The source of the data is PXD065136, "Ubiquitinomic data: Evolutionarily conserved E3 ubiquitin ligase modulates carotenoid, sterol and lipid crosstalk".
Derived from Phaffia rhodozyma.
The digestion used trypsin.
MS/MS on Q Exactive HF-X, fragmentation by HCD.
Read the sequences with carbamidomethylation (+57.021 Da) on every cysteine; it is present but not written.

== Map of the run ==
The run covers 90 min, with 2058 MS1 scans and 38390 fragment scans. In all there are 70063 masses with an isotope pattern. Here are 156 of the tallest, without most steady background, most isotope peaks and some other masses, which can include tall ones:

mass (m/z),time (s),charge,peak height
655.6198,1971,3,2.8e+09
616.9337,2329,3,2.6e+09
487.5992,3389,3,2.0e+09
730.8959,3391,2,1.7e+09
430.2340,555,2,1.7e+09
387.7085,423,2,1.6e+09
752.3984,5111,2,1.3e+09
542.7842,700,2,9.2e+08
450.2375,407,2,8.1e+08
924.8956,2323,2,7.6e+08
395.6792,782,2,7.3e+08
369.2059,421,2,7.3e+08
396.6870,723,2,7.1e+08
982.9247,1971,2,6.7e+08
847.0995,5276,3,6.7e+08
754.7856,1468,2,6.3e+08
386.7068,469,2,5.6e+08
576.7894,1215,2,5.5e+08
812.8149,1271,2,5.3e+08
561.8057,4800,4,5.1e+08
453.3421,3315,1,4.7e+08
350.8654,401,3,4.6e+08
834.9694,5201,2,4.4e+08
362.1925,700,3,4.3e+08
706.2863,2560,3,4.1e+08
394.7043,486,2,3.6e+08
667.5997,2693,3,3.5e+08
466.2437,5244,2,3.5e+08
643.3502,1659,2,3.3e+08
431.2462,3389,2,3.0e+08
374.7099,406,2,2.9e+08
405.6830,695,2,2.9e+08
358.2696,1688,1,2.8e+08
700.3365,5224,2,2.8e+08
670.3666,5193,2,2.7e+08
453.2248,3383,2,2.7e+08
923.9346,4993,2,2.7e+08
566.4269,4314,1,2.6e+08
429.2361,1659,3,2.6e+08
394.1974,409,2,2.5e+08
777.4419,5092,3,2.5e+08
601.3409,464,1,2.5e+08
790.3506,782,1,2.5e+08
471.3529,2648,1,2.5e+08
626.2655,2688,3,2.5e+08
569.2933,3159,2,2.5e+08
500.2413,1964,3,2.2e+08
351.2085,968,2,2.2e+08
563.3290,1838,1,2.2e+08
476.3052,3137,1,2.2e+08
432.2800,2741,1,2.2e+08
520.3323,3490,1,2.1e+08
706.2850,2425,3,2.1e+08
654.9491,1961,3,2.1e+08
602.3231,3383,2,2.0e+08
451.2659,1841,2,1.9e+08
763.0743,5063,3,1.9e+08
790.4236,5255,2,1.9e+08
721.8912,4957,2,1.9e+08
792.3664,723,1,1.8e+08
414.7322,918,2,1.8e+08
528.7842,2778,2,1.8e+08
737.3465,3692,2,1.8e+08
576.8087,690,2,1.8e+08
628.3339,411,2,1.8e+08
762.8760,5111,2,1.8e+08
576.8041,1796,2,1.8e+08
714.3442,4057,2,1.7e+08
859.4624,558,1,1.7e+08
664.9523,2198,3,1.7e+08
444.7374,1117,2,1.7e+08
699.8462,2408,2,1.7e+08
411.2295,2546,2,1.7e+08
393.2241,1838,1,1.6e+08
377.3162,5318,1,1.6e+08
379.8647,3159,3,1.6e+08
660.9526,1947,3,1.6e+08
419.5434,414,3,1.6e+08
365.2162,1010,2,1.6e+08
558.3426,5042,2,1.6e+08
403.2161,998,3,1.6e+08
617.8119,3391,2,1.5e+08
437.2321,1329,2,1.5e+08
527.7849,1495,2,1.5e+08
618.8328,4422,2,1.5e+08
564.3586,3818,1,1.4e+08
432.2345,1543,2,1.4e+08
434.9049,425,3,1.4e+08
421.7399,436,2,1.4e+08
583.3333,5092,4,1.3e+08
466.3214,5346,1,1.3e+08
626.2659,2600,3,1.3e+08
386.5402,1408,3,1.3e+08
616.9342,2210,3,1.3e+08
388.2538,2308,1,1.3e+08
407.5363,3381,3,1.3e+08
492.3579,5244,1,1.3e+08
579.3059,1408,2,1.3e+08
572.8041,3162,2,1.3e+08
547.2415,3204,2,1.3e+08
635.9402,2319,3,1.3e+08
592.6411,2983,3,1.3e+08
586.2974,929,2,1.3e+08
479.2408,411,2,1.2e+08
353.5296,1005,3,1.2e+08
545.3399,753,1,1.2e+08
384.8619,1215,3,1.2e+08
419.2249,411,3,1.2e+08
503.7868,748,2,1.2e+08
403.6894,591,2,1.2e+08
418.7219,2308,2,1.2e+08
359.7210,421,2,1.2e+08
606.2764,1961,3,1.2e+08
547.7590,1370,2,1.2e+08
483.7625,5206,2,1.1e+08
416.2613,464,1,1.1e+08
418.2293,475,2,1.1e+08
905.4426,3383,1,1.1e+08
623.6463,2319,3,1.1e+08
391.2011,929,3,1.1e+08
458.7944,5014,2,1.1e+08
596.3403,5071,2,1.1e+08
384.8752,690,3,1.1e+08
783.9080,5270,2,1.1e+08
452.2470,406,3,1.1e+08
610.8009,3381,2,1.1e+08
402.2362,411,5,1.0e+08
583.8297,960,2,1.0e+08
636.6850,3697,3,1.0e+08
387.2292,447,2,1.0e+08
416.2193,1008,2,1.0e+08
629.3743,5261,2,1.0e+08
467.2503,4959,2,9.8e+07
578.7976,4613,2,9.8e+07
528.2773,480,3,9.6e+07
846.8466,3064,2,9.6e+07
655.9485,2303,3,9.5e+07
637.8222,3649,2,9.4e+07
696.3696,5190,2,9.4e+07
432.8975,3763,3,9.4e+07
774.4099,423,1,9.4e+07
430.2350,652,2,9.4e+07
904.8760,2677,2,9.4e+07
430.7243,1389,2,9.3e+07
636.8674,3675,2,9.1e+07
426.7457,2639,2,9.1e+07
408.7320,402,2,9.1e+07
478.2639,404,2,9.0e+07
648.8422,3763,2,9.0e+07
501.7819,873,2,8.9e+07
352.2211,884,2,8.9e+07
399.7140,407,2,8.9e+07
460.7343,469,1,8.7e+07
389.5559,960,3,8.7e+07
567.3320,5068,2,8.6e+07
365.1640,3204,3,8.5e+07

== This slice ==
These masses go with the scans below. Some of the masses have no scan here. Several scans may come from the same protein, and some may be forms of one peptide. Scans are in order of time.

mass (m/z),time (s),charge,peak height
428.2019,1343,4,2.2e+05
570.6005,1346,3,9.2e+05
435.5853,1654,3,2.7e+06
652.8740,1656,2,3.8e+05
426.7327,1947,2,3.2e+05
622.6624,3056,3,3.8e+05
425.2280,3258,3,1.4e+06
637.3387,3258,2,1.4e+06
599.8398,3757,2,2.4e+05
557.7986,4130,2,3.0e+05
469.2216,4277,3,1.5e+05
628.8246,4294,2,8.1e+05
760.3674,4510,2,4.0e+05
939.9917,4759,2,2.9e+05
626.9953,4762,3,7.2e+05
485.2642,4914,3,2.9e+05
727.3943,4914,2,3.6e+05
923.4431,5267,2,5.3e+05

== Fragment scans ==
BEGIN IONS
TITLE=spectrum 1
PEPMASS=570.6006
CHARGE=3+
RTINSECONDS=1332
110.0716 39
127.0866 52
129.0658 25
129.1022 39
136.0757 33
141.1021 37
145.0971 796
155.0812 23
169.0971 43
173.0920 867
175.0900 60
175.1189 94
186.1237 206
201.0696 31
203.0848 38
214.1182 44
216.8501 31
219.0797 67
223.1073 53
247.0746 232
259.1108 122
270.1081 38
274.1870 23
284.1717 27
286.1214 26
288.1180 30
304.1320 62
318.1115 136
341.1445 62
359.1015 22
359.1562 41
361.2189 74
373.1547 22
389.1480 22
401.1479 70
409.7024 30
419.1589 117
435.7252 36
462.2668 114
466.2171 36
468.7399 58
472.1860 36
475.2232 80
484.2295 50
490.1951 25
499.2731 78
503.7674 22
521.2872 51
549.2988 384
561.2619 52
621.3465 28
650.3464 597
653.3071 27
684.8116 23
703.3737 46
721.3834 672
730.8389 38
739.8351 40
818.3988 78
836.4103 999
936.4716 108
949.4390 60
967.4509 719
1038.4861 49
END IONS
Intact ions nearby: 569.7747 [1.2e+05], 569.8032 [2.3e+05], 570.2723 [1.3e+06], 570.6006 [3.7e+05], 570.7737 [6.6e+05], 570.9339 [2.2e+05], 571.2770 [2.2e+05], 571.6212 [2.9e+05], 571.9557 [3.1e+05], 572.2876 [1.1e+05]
Annotation: 110.0716 imm. H, 129.1022 y1-H2O, 186.1237 a2, 214.1182 b2, 284.1717 y2, 468.7399 y8^2, 621.3465 y5, 684.8116 y12^2, 739.8351 y13-H2O^2, 936.4716 y8
Leading candidate: NVQCSANPSMSHLHK (prob. 90%)
Probable co-eluting peptide: TAMDATSTSVR (2+, m/z 570.27): 173.0920 b2, 175.1189 y1, 274.1870 y2, 304.1320 b3, 361.2189 y3, 419.1589 b4, 462.2668 y4, 490.1951 b5, 549.2988 y5, 650.3464 y6, 721.3834 y7, 836.4103 y8, 967.4509 y9, 1038.4861 y10

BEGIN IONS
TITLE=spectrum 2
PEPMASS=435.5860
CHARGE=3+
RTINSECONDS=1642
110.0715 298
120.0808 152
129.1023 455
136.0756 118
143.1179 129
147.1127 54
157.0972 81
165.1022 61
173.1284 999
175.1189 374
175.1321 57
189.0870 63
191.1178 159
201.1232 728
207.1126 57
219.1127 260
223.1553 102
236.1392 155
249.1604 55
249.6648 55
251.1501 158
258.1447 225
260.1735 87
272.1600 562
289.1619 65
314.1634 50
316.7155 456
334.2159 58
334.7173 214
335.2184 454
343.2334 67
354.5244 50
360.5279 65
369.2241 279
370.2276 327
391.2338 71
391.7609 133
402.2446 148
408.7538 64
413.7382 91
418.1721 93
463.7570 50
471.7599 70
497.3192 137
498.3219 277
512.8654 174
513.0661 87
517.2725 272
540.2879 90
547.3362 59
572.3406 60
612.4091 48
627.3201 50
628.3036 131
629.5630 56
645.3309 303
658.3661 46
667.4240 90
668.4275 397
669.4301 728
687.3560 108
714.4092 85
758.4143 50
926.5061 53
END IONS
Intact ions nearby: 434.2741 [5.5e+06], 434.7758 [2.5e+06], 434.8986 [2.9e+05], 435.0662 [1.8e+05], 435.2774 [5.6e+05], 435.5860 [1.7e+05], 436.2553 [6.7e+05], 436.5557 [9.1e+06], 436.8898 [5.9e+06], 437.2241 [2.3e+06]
Annotation: 110.0715 imm. H, 175.1189 y1, 223.1553 a2, 251.1501 b2, 289.1619 y2, 314.1634 y5-H2O^2, 402.2446 y3, 463.7570 y8^2, 517.2725 y4, 547.3362 b5, 627.3201 y5-H2O, 628.3036 y5-NH3, 645.3309 y5, 758.4143 y6, 926.5061 y8
Leading candidate: HLKPAIQDINR (prob. 99%)
Probable co-eluting peptide: SIGIKPPR (2+, m/z 434.27): 201.1232 b2, 258.1447 b3, 369.2241 y3, 497.3192 y4, 667.4240 y6

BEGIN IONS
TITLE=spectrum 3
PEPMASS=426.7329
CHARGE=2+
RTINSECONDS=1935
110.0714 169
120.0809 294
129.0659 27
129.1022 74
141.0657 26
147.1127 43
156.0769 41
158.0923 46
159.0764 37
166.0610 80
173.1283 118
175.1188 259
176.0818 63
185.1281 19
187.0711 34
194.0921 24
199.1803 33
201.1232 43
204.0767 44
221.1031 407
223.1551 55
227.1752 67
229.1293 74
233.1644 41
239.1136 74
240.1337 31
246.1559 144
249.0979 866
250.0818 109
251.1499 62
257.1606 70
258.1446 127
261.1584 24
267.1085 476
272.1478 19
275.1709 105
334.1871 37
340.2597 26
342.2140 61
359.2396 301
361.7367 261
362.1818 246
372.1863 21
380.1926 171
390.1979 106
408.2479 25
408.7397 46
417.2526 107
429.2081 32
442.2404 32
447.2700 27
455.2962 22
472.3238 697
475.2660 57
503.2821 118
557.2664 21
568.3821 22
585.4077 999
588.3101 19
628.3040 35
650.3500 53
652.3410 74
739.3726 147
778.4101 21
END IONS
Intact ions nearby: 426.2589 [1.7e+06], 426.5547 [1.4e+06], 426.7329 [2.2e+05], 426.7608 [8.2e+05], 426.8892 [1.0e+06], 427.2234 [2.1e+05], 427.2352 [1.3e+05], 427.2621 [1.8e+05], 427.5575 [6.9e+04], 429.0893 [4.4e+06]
Annotation: 158.0923 y1-NH3, 173.1283 a2, 175.1188 y1, 201.1232 b2, 652.3410 y5, 739.3726 y6
Leading candidate: ISSNYLR (prob. 35%)
Probable co-eluting peptide: EHLLLAR (2+, m/z 426.26): 246.1559 y2, 267.1085 b2, 359.2396 y3, 380.1926 b3, 472.3238 y4, 585.4077 y5

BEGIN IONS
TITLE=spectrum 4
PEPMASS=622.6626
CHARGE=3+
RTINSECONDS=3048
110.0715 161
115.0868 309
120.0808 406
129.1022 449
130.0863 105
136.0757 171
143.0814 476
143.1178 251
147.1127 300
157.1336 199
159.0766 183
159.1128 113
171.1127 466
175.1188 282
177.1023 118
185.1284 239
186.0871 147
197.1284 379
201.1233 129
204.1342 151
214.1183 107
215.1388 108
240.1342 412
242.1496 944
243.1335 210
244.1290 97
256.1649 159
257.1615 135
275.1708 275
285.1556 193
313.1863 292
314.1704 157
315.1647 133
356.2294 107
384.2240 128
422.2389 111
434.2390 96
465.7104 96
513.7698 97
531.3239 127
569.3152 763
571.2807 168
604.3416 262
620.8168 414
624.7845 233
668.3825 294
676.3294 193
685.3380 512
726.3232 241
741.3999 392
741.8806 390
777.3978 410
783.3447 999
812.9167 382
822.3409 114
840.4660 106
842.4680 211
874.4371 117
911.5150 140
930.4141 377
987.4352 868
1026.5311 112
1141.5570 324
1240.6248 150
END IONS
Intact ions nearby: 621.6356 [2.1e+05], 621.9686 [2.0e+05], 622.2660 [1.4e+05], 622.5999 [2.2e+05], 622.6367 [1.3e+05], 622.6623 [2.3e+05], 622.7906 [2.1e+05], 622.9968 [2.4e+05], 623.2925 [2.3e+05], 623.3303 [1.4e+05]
Annotation: 110.0715 imm. H, 115.0868 a2, 129.1022 y1-H2O, 130.0863 y1-NH3, 143.0814 b2, 143.1178 int(AV-CO), 147.1127 y1, 157.1336 int(AL-CO), 171.1127 int(AV), 185.1284 int(AL), 204.1342 y2, 215.1388 int(LE-CO), 242.1496 b3, 243.1335 int(LE), 256.1649 int(AAL), 257.1615 y3-H2O, 275.1708 y3, 313.1863 b4, 314.1704 int(ALE), 356.2294 a5, 384.2240 b5, 513.7698 y9^2, 571.2807 y10^2, 604.3416 y5, 620.8168 y11^2, 676.3294 y12-H2O^2, 685.3380 y12^2, 741.3999 y6, 741.8806 y13^2, 777.3978 y14^2, 812.9167 y15^2, 840.4660 y7, 1026.5311 y9, 1141.5570 y10, 1240.6248 y11
Leading candidate: AAVAALEVDDAVHSK(gg)AGK (prob. 99%)
Probable co-eluting peptide: ASVGFGGSCFQK (2+, m/z 622.79): 159.0766 b2, 315.1647 b4, 422.2389 y3, 726.3232 y6, 783.3447 y7, 930.4141 y8, 987.4352 y9

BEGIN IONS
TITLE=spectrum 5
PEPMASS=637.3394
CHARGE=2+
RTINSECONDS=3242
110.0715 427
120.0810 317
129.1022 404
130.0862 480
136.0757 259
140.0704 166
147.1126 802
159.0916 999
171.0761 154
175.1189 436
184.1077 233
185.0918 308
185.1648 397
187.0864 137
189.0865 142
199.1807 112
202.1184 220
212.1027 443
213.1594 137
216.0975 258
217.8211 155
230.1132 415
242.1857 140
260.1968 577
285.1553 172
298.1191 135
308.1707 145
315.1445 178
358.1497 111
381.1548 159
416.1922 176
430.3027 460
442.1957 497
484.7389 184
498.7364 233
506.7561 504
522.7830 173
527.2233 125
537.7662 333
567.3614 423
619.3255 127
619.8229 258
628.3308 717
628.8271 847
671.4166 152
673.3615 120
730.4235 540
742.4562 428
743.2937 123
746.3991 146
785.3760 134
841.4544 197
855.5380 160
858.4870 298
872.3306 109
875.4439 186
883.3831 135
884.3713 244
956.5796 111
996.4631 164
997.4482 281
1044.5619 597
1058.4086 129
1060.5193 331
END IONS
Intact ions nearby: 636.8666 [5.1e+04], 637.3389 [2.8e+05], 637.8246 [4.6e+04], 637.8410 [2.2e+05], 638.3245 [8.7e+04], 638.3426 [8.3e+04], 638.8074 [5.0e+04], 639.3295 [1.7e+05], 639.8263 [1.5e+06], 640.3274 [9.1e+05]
Annotation: 110.0715 imm. H, 129.1022 y1-H2O, 130.0862 y1-NH3, 136.0757 imm. Y, 147.1126 y1, 159.0916 imm. W, 202.1184 a2, 212.1027 b2-H2O, 230.1132 b2, 242.1857 y2-H2O, 260.1968 y2, 308.1707 int(HGI), 315.1445 int(WQ), 358.1497 int(YHG), 416.1922 b3, 430.3027 y4, 442.1957 b7-H2O^2, 498.7364 b8-H2O^2, 522.7830 y8^2, 527.2233 b4-NH3, 567.3614 y5, 628.3308 precursor-H2O^2, 628.8271 precursor-NH3^2, 730.4235 y6, 841.4544 y7-NH3, 858.4870 y7, 883.3831 b7-H2O, 884.3713 b7-NH3, 996.4631 b8-H2O, 997.4482 b8-NH3, 1044.5619 y8
Leading candidate: QTWQYHGIIK (prob. 99%)

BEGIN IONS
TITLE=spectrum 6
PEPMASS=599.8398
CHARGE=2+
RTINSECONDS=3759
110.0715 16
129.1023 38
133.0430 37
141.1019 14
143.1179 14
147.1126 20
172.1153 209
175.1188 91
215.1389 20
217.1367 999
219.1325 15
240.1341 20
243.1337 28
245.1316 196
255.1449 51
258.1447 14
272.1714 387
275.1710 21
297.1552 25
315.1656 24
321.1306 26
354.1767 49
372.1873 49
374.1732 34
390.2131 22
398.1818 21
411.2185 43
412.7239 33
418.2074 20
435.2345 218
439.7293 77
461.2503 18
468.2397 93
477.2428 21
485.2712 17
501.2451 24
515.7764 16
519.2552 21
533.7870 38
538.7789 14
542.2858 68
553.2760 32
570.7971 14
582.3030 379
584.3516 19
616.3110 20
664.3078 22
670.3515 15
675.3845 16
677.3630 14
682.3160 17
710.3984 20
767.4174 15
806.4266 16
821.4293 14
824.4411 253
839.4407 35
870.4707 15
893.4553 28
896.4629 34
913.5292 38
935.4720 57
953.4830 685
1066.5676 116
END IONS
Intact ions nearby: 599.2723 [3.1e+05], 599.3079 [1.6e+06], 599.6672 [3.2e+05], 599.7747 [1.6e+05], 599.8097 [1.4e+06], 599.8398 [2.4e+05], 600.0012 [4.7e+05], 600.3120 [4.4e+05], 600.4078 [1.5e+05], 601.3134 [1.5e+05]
Annotation: no ion series assigned
Leading candidate: none found
Seems to contain ions of: SGCSMTLWGAK (2+, m/z 599.27): 147.1126 y1, 275.1710 y3, 461.2503 y4, 675.3845 y6, 806.4266 y7, 893.4553 y8

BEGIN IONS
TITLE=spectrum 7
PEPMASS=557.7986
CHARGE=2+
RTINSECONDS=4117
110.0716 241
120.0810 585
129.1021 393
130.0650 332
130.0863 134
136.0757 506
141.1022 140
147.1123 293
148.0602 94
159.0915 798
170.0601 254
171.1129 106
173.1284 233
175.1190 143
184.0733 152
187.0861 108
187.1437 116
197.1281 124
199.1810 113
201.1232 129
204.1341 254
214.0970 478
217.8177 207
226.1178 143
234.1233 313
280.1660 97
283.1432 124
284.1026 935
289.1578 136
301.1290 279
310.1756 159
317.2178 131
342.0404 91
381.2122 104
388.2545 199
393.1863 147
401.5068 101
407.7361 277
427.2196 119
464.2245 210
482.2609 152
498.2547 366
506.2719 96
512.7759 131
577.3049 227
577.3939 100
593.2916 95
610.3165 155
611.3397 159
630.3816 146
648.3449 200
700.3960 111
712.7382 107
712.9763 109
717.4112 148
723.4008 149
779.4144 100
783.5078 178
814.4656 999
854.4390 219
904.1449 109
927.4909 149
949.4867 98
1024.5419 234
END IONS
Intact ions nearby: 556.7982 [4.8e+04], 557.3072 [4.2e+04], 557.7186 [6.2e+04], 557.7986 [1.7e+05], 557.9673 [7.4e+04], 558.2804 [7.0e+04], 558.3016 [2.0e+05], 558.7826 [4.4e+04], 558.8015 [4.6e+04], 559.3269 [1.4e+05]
Annotation: 129.1021 y1-H2O, 130.0863 y1-NH3, 147.1123 y1, 159.0915 imm. W, 204.1341 y2, 284.1026 b2-NH3, 301.1290 b2, 317.2178 y3, 388.2545 y4, 407.7361 y8^2, 427.2196 int(PSLE), 498.2547 int(PSLEA), 611.3397 int(PSLEAI), 630.3816 y6, 717.4112 y7, 814.4656 y8
Leading candidate: WNPSLEAIGK (prob. 99%)

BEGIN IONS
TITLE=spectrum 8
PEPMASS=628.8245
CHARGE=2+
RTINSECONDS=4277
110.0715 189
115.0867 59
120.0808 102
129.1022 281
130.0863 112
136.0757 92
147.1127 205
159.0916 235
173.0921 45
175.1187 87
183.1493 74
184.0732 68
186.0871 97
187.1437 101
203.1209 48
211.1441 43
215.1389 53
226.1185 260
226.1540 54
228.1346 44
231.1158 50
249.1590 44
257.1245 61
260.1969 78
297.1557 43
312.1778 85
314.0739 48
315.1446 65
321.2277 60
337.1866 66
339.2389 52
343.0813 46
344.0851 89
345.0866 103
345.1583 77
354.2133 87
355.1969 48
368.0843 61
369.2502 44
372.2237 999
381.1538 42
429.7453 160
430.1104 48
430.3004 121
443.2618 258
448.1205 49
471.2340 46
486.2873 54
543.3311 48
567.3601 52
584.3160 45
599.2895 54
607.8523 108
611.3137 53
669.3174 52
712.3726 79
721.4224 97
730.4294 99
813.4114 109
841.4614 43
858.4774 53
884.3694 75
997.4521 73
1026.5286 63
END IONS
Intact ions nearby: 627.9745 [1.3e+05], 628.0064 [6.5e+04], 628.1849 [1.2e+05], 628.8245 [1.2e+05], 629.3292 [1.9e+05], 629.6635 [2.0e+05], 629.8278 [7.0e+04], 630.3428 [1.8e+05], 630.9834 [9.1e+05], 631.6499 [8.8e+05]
Relative to scan 5, the neutral mass is about 17.03 Da lighter. Recurring here: scan 5's y1, y2, y4, y5, y6 and y7.
Annotation: 110.0715 imm. H, 129.1022 y1-H2O, 130.0863 y1-NH3, 136.0757 imm. Y, 147.1127 y1, 159.0916 imm. W, 260.1969 y2, 381.1538 b3-H2O, 429.7453 y7^2, 430.3004 y4, 471.2340 int(YHGI), 567.3601 y5, 730.4294 y6, 841.4614 y7-NH3, 858.4774 y7, 884.3694 b7, 997.4521 b8
Leading candidate: (pyro)-QTWQYHGIIK (prob. 99%)

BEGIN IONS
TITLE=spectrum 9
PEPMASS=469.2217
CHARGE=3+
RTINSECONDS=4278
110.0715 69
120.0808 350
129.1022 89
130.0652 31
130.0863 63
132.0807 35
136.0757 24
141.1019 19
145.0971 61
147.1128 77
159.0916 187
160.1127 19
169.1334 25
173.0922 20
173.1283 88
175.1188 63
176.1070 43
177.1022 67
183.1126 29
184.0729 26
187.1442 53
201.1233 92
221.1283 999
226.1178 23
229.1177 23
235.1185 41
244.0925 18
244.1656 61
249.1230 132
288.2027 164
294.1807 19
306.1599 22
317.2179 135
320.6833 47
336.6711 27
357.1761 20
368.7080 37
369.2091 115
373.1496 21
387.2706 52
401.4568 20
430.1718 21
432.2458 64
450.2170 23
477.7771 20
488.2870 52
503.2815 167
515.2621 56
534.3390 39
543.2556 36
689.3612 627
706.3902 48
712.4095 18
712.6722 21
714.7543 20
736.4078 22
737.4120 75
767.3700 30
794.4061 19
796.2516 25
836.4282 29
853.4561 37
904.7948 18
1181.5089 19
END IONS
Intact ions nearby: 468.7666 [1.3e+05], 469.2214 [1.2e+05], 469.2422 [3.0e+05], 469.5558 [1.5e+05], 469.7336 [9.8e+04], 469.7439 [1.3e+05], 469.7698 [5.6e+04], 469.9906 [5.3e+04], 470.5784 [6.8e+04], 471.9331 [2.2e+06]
Annotation: 110.0715 imm. H, 120.0808 imm. F, 175.1188 y1, 288.2027 y2, 387.2706 y3, 534.3390 y4, 689.3612 y6-NH3, 706.3902 y6, 836.4282 y7-NH3, 853.4561 y7
Leading candidate: NDGEHFGDFVIR (prob. 99%)

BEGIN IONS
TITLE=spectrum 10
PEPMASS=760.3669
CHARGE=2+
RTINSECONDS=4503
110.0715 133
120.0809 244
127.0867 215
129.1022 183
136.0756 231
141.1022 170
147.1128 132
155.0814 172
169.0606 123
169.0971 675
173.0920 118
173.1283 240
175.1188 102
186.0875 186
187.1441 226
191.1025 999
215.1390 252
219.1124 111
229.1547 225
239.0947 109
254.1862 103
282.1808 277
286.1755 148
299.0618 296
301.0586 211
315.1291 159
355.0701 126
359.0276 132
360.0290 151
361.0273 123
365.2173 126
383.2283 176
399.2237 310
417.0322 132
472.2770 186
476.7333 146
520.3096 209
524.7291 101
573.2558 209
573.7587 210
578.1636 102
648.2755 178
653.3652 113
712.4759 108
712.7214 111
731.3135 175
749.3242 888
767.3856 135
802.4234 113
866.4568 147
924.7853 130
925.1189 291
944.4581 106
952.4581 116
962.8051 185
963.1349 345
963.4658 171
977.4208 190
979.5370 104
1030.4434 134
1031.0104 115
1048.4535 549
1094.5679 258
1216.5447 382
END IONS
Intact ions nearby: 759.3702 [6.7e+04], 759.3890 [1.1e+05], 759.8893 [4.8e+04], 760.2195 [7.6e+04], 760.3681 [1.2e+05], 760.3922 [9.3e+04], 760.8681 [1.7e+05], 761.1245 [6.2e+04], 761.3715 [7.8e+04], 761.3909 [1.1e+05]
Annotation: 110.0715 imm. H, 120.0809 imm. F, 136.0756 imm. Y, 173.0920 y2-H2O, 191.1025 y2, 219.1124 b2, 282.1808 int(PAI), 286.1755 y3-H2O, 383.2283 int(PAIT), 472.2770 y5, 524.7291 b9^2, 573.2558 b10^2, 573.7587 b10^2 isotope, 648.2755 b5, 731.3135 b6-H2O, 749.3242 b6, 977.4208 b8, 1030.4434 b9-H2O, 1048.4535 b9, 1216.5447 b11
Leading candidate: AFYEHTPMAPAITA (prob. 99%)

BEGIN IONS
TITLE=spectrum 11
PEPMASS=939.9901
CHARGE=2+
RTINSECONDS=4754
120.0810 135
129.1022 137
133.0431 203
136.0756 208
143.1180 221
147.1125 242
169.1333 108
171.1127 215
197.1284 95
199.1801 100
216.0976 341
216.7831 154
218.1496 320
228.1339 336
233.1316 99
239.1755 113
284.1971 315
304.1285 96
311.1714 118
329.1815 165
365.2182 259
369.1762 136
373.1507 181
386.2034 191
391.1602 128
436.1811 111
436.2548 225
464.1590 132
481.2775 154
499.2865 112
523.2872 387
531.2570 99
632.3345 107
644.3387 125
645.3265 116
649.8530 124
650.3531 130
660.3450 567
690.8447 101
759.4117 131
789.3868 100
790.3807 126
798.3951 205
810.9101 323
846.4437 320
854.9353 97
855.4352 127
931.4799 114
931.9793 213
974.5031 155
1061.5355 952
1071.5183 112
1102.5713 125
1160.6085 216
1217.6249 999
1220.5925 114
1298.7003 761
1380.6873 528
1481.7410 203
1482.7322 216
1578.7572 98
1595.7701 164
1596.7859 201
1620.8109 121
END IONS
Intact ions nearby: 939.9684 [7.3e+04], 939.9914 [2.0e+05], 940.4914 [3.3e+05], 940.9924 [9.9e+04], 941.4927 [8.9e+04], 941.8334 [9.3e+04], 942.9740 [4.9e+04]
Annotation: 120.0810 imm. F, 129.1022 y1-H2O, 136.0756 imm. Y, 143.1180 a2, 147.1125 y1, 171.1127 b2, 216.0976 int(NT), 218.1496 y2, 228.1339 int(IN), 284.1971 b3, 311.1714 int(INT-H2O), 329.1815 int(INT), 365.2182 y3, 436.1811 int(NTYG), 436.2548 y4, 481.2775 b5-H2O, 499.2865 b5, 523.2872 y5, 644.3387 b6-H2O, 645.3265 b6-NH3, 660.3450 y6, 690.8447 y13^2, 759.4117 y7, 789.3868 y15-H2O^2, 798.3951 y15^2, 846.4437 y8, 854.9353 y16^2, 855.4352 y16^2 isotope, 931.4799 precursor-NH3^2, 931.9793 precursor-NH3^2 isotope, 974.5031 y9, 1061.5355 y10, 1160.6085 y11, 1217.6249 y12, 1380.6873 y13, 1481.7410 y14, 1482.7322 y14 isotope, 1578.7572 y15-NH3, 1595.7701 y15, 1596.7859 y15 isotope
Leading candidate: GLINTYGVSQSVHSAFAK (prob. 99%)

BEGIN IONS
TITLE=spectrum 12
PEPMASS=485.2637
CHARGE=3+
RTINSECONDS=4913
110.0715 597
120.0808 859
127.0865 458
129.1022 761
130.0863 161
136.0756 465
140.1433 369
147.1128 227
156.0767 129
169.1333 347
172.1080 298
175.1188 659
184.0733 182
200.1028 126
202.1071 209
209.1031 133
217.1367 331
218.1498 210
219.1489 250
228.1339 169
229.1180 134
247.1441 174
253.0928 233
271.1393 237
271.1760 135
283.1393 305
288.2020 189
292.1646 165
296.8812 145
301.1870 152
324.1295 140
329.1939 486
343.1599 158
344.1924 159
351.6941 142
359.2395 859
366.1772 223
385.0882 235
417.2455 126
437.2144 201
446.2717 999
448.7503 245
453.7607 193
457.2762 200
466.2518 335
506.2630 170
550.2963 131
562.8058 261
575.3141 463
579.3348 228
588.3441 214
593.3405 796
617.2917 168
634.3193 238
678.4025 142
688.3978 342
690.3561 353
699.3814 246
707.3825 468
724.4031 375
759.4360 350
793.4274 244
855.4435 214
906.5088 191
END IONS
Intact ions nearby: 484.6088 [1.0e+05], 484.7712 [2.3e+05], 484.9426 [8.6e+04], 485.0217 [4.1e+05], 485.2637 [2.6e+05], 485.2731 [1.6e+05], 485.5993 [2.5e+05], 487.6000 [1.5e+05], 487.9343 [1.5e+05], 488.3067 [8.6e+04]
Annotation: 120.0808 imm. F, 136.0756 imm. Y, 175.1188 y1, 271.1760 y2-NH3, 288.2020 y2, 292.1646 b2, 343.1599 int(LDN), 359.2395 y3, 446.2717 y4, 593.3405 y5, 617.2917 b5-NH3, 634.3193 b5, 690.3561 y6-NH3, 707.3825 y6
Leading candidate: YKLDNLNFSALR (prob. 99%)

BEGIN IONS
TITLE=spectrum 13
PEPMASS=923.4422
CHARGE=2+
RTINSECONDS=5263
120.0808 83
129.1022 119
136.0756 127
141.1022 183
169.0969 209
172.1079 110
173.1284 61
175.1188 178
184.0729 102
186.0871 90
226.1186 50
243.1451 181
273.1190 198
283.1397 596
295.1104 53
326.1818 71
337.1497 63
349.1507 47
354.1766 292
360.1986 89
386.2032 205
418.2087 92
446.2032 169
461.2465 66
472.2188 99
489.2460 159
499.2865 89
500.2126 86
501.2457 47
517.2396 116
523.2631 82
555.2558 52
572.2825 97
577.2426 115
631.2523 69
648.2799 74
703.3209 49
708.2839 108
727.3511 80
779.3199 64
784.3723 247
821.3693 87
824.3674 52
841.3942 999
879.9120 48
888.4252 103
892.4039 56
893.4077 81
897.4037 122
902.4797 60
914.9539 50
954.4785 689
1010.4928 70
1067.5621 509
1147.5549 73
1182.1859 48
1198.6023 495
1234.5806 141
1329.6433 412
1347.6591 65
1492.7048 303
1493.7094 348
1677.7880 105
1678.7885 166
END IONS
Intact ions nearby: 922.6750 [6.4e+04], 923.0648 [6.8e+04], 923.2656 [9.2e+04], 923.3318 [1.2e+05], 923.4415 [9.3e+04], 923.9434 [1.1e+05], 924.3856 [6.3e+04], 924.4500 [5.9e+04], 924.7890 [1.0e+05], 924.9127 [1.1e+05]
Annotation: 120.0808 imm. F, 136.0756 imm. Y, 141.1022 a2, 169.0969 b2, 175.1188 y1, 186.0871 int(GQ), 226.1186 b3, 283.1397 int(PGQ), 295.1104 int(YM), 326.1818 a4, 337.1497 b4-NH3, 349.1507 int(GQY), 354.1766 b4, 360.1986 y3, 446.2032 int(PGQY), 489.2460 a5, 500.2126 b5-NH3, 517.2396 b5, 523.2631 y4, 577.2426 int(PGQYM), 631.2523 b6-NH3, 648.2799 b6, 708.2839 int(PGQYMM), 727.3511 y6, 779.3199 b7, 784.3723 y7, 824.3674 y8-NH3, 841.3942 y8, 892.4039 b8, 954.4785 y9, 1067.5621 y10, 1198.6023 y11, 1329.6433 y12, 1492.7048 y13, 1493.7094 y13 isotope, 1677.7880 y15, 1678.7885 y15 isotope
Leading candidate: APGQYMMLLGGGFYGQR (prob. 99%)

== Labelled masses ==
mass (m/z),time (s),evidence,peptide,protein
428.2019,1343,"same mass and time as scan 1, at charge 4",NVQCSANPSMSHLHK,assimilatory sulfite reductase (NADPH) (A0A0F7SFS4)
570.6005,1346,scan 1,NVQCSANPSMSHLHK,assimilatory sulfite reductase (NADPH) (A0A0F7SFS4)
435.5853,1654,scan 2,HLKPAIQDINR,assimilatory sulfite reductase (NADPH) (A0A0F7SFS4)
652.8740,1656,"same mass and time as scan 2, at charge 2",HLKPAIQDINR,assimilatory sulfite reductase (NADPH) (A0A0F7SFS4)
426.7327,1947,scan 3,ISSNYLR (only a guess),"assimilatory sulfite reductase (NADPH) (A0A0F7SFS4), if the peptide is right"
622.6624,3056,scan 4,AAVAALEVDDAVHSK(gg)AGK,assimilatory sulfite reductase (NADPH) (A0A0F7SFS4)
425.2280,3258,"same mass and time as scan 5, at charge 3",QTWQYHGIIK,assimilatory sulfite reductase (NADPH) (A0A0F7SFS4)
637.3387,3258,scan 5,QTWQYHGIIK,assimilatory sulfite reductase (NADPH) (A0A0F7SFS4)
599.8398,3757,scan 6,unassigned,-
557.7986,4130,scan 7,WNPSLEAIGK,assimilatory sulfite reductase (NADPH) (A0A0F7SFS4)
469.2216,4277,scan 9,NDGEHFGDFVIR,assimilatory sulfite reductase (NADPH) (A0A0F7SFS4)
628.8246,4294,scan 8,(pyro)-QTWQYHGIIK,assimilatory sulfite reductase (NADPH) (A0A0F7SFS4)
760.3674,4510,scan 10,AFYEHTPMAPAITA,assimilatory sulfite reductase (NADPH) (A0A0F7SFS4)
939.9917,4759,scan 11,GLINTYGVSQSVHSAFAK,assimilatory sulfite reductase (NADPH) (A0A0F7SFS4)
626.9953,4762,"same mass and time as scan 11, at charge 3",GLINTYGVSQSVHSAFAK,assimilatory sulfite reductase (NADPH) (A0A0F7SFS4)
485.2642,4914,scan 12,YKLDNLNFSALR,assimilatory sulfite reductase (NADPH) (A0A0F7SFS4)
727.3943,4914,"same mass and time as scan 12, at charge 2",YKLDNLNFSALR,assimilatory sulfite reductase (NADPH) (A0A0F7SFS4)
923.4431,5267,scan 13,APGQYMMLLGGGFYGQR,assimilatory sulfite reductase (NADPH) (A0A0F7SFS4)

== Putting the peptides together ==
- Scans 1, 2, 4, 5, 7, 8, 9, 10, 11, 12 and 13: 10 peptides of assimilatory sulfite reductase (NADPH) (A0A0F7SFS4, Phaffia rhodozyma). These scans cover residues 415-432, 449-466, 606-615, 957-966, 968-978, 993-1007, 1262-1273, 1342-1358, 1388-1399 and 1411-1424 of its 1424 residues. Scan 3 may belong here too.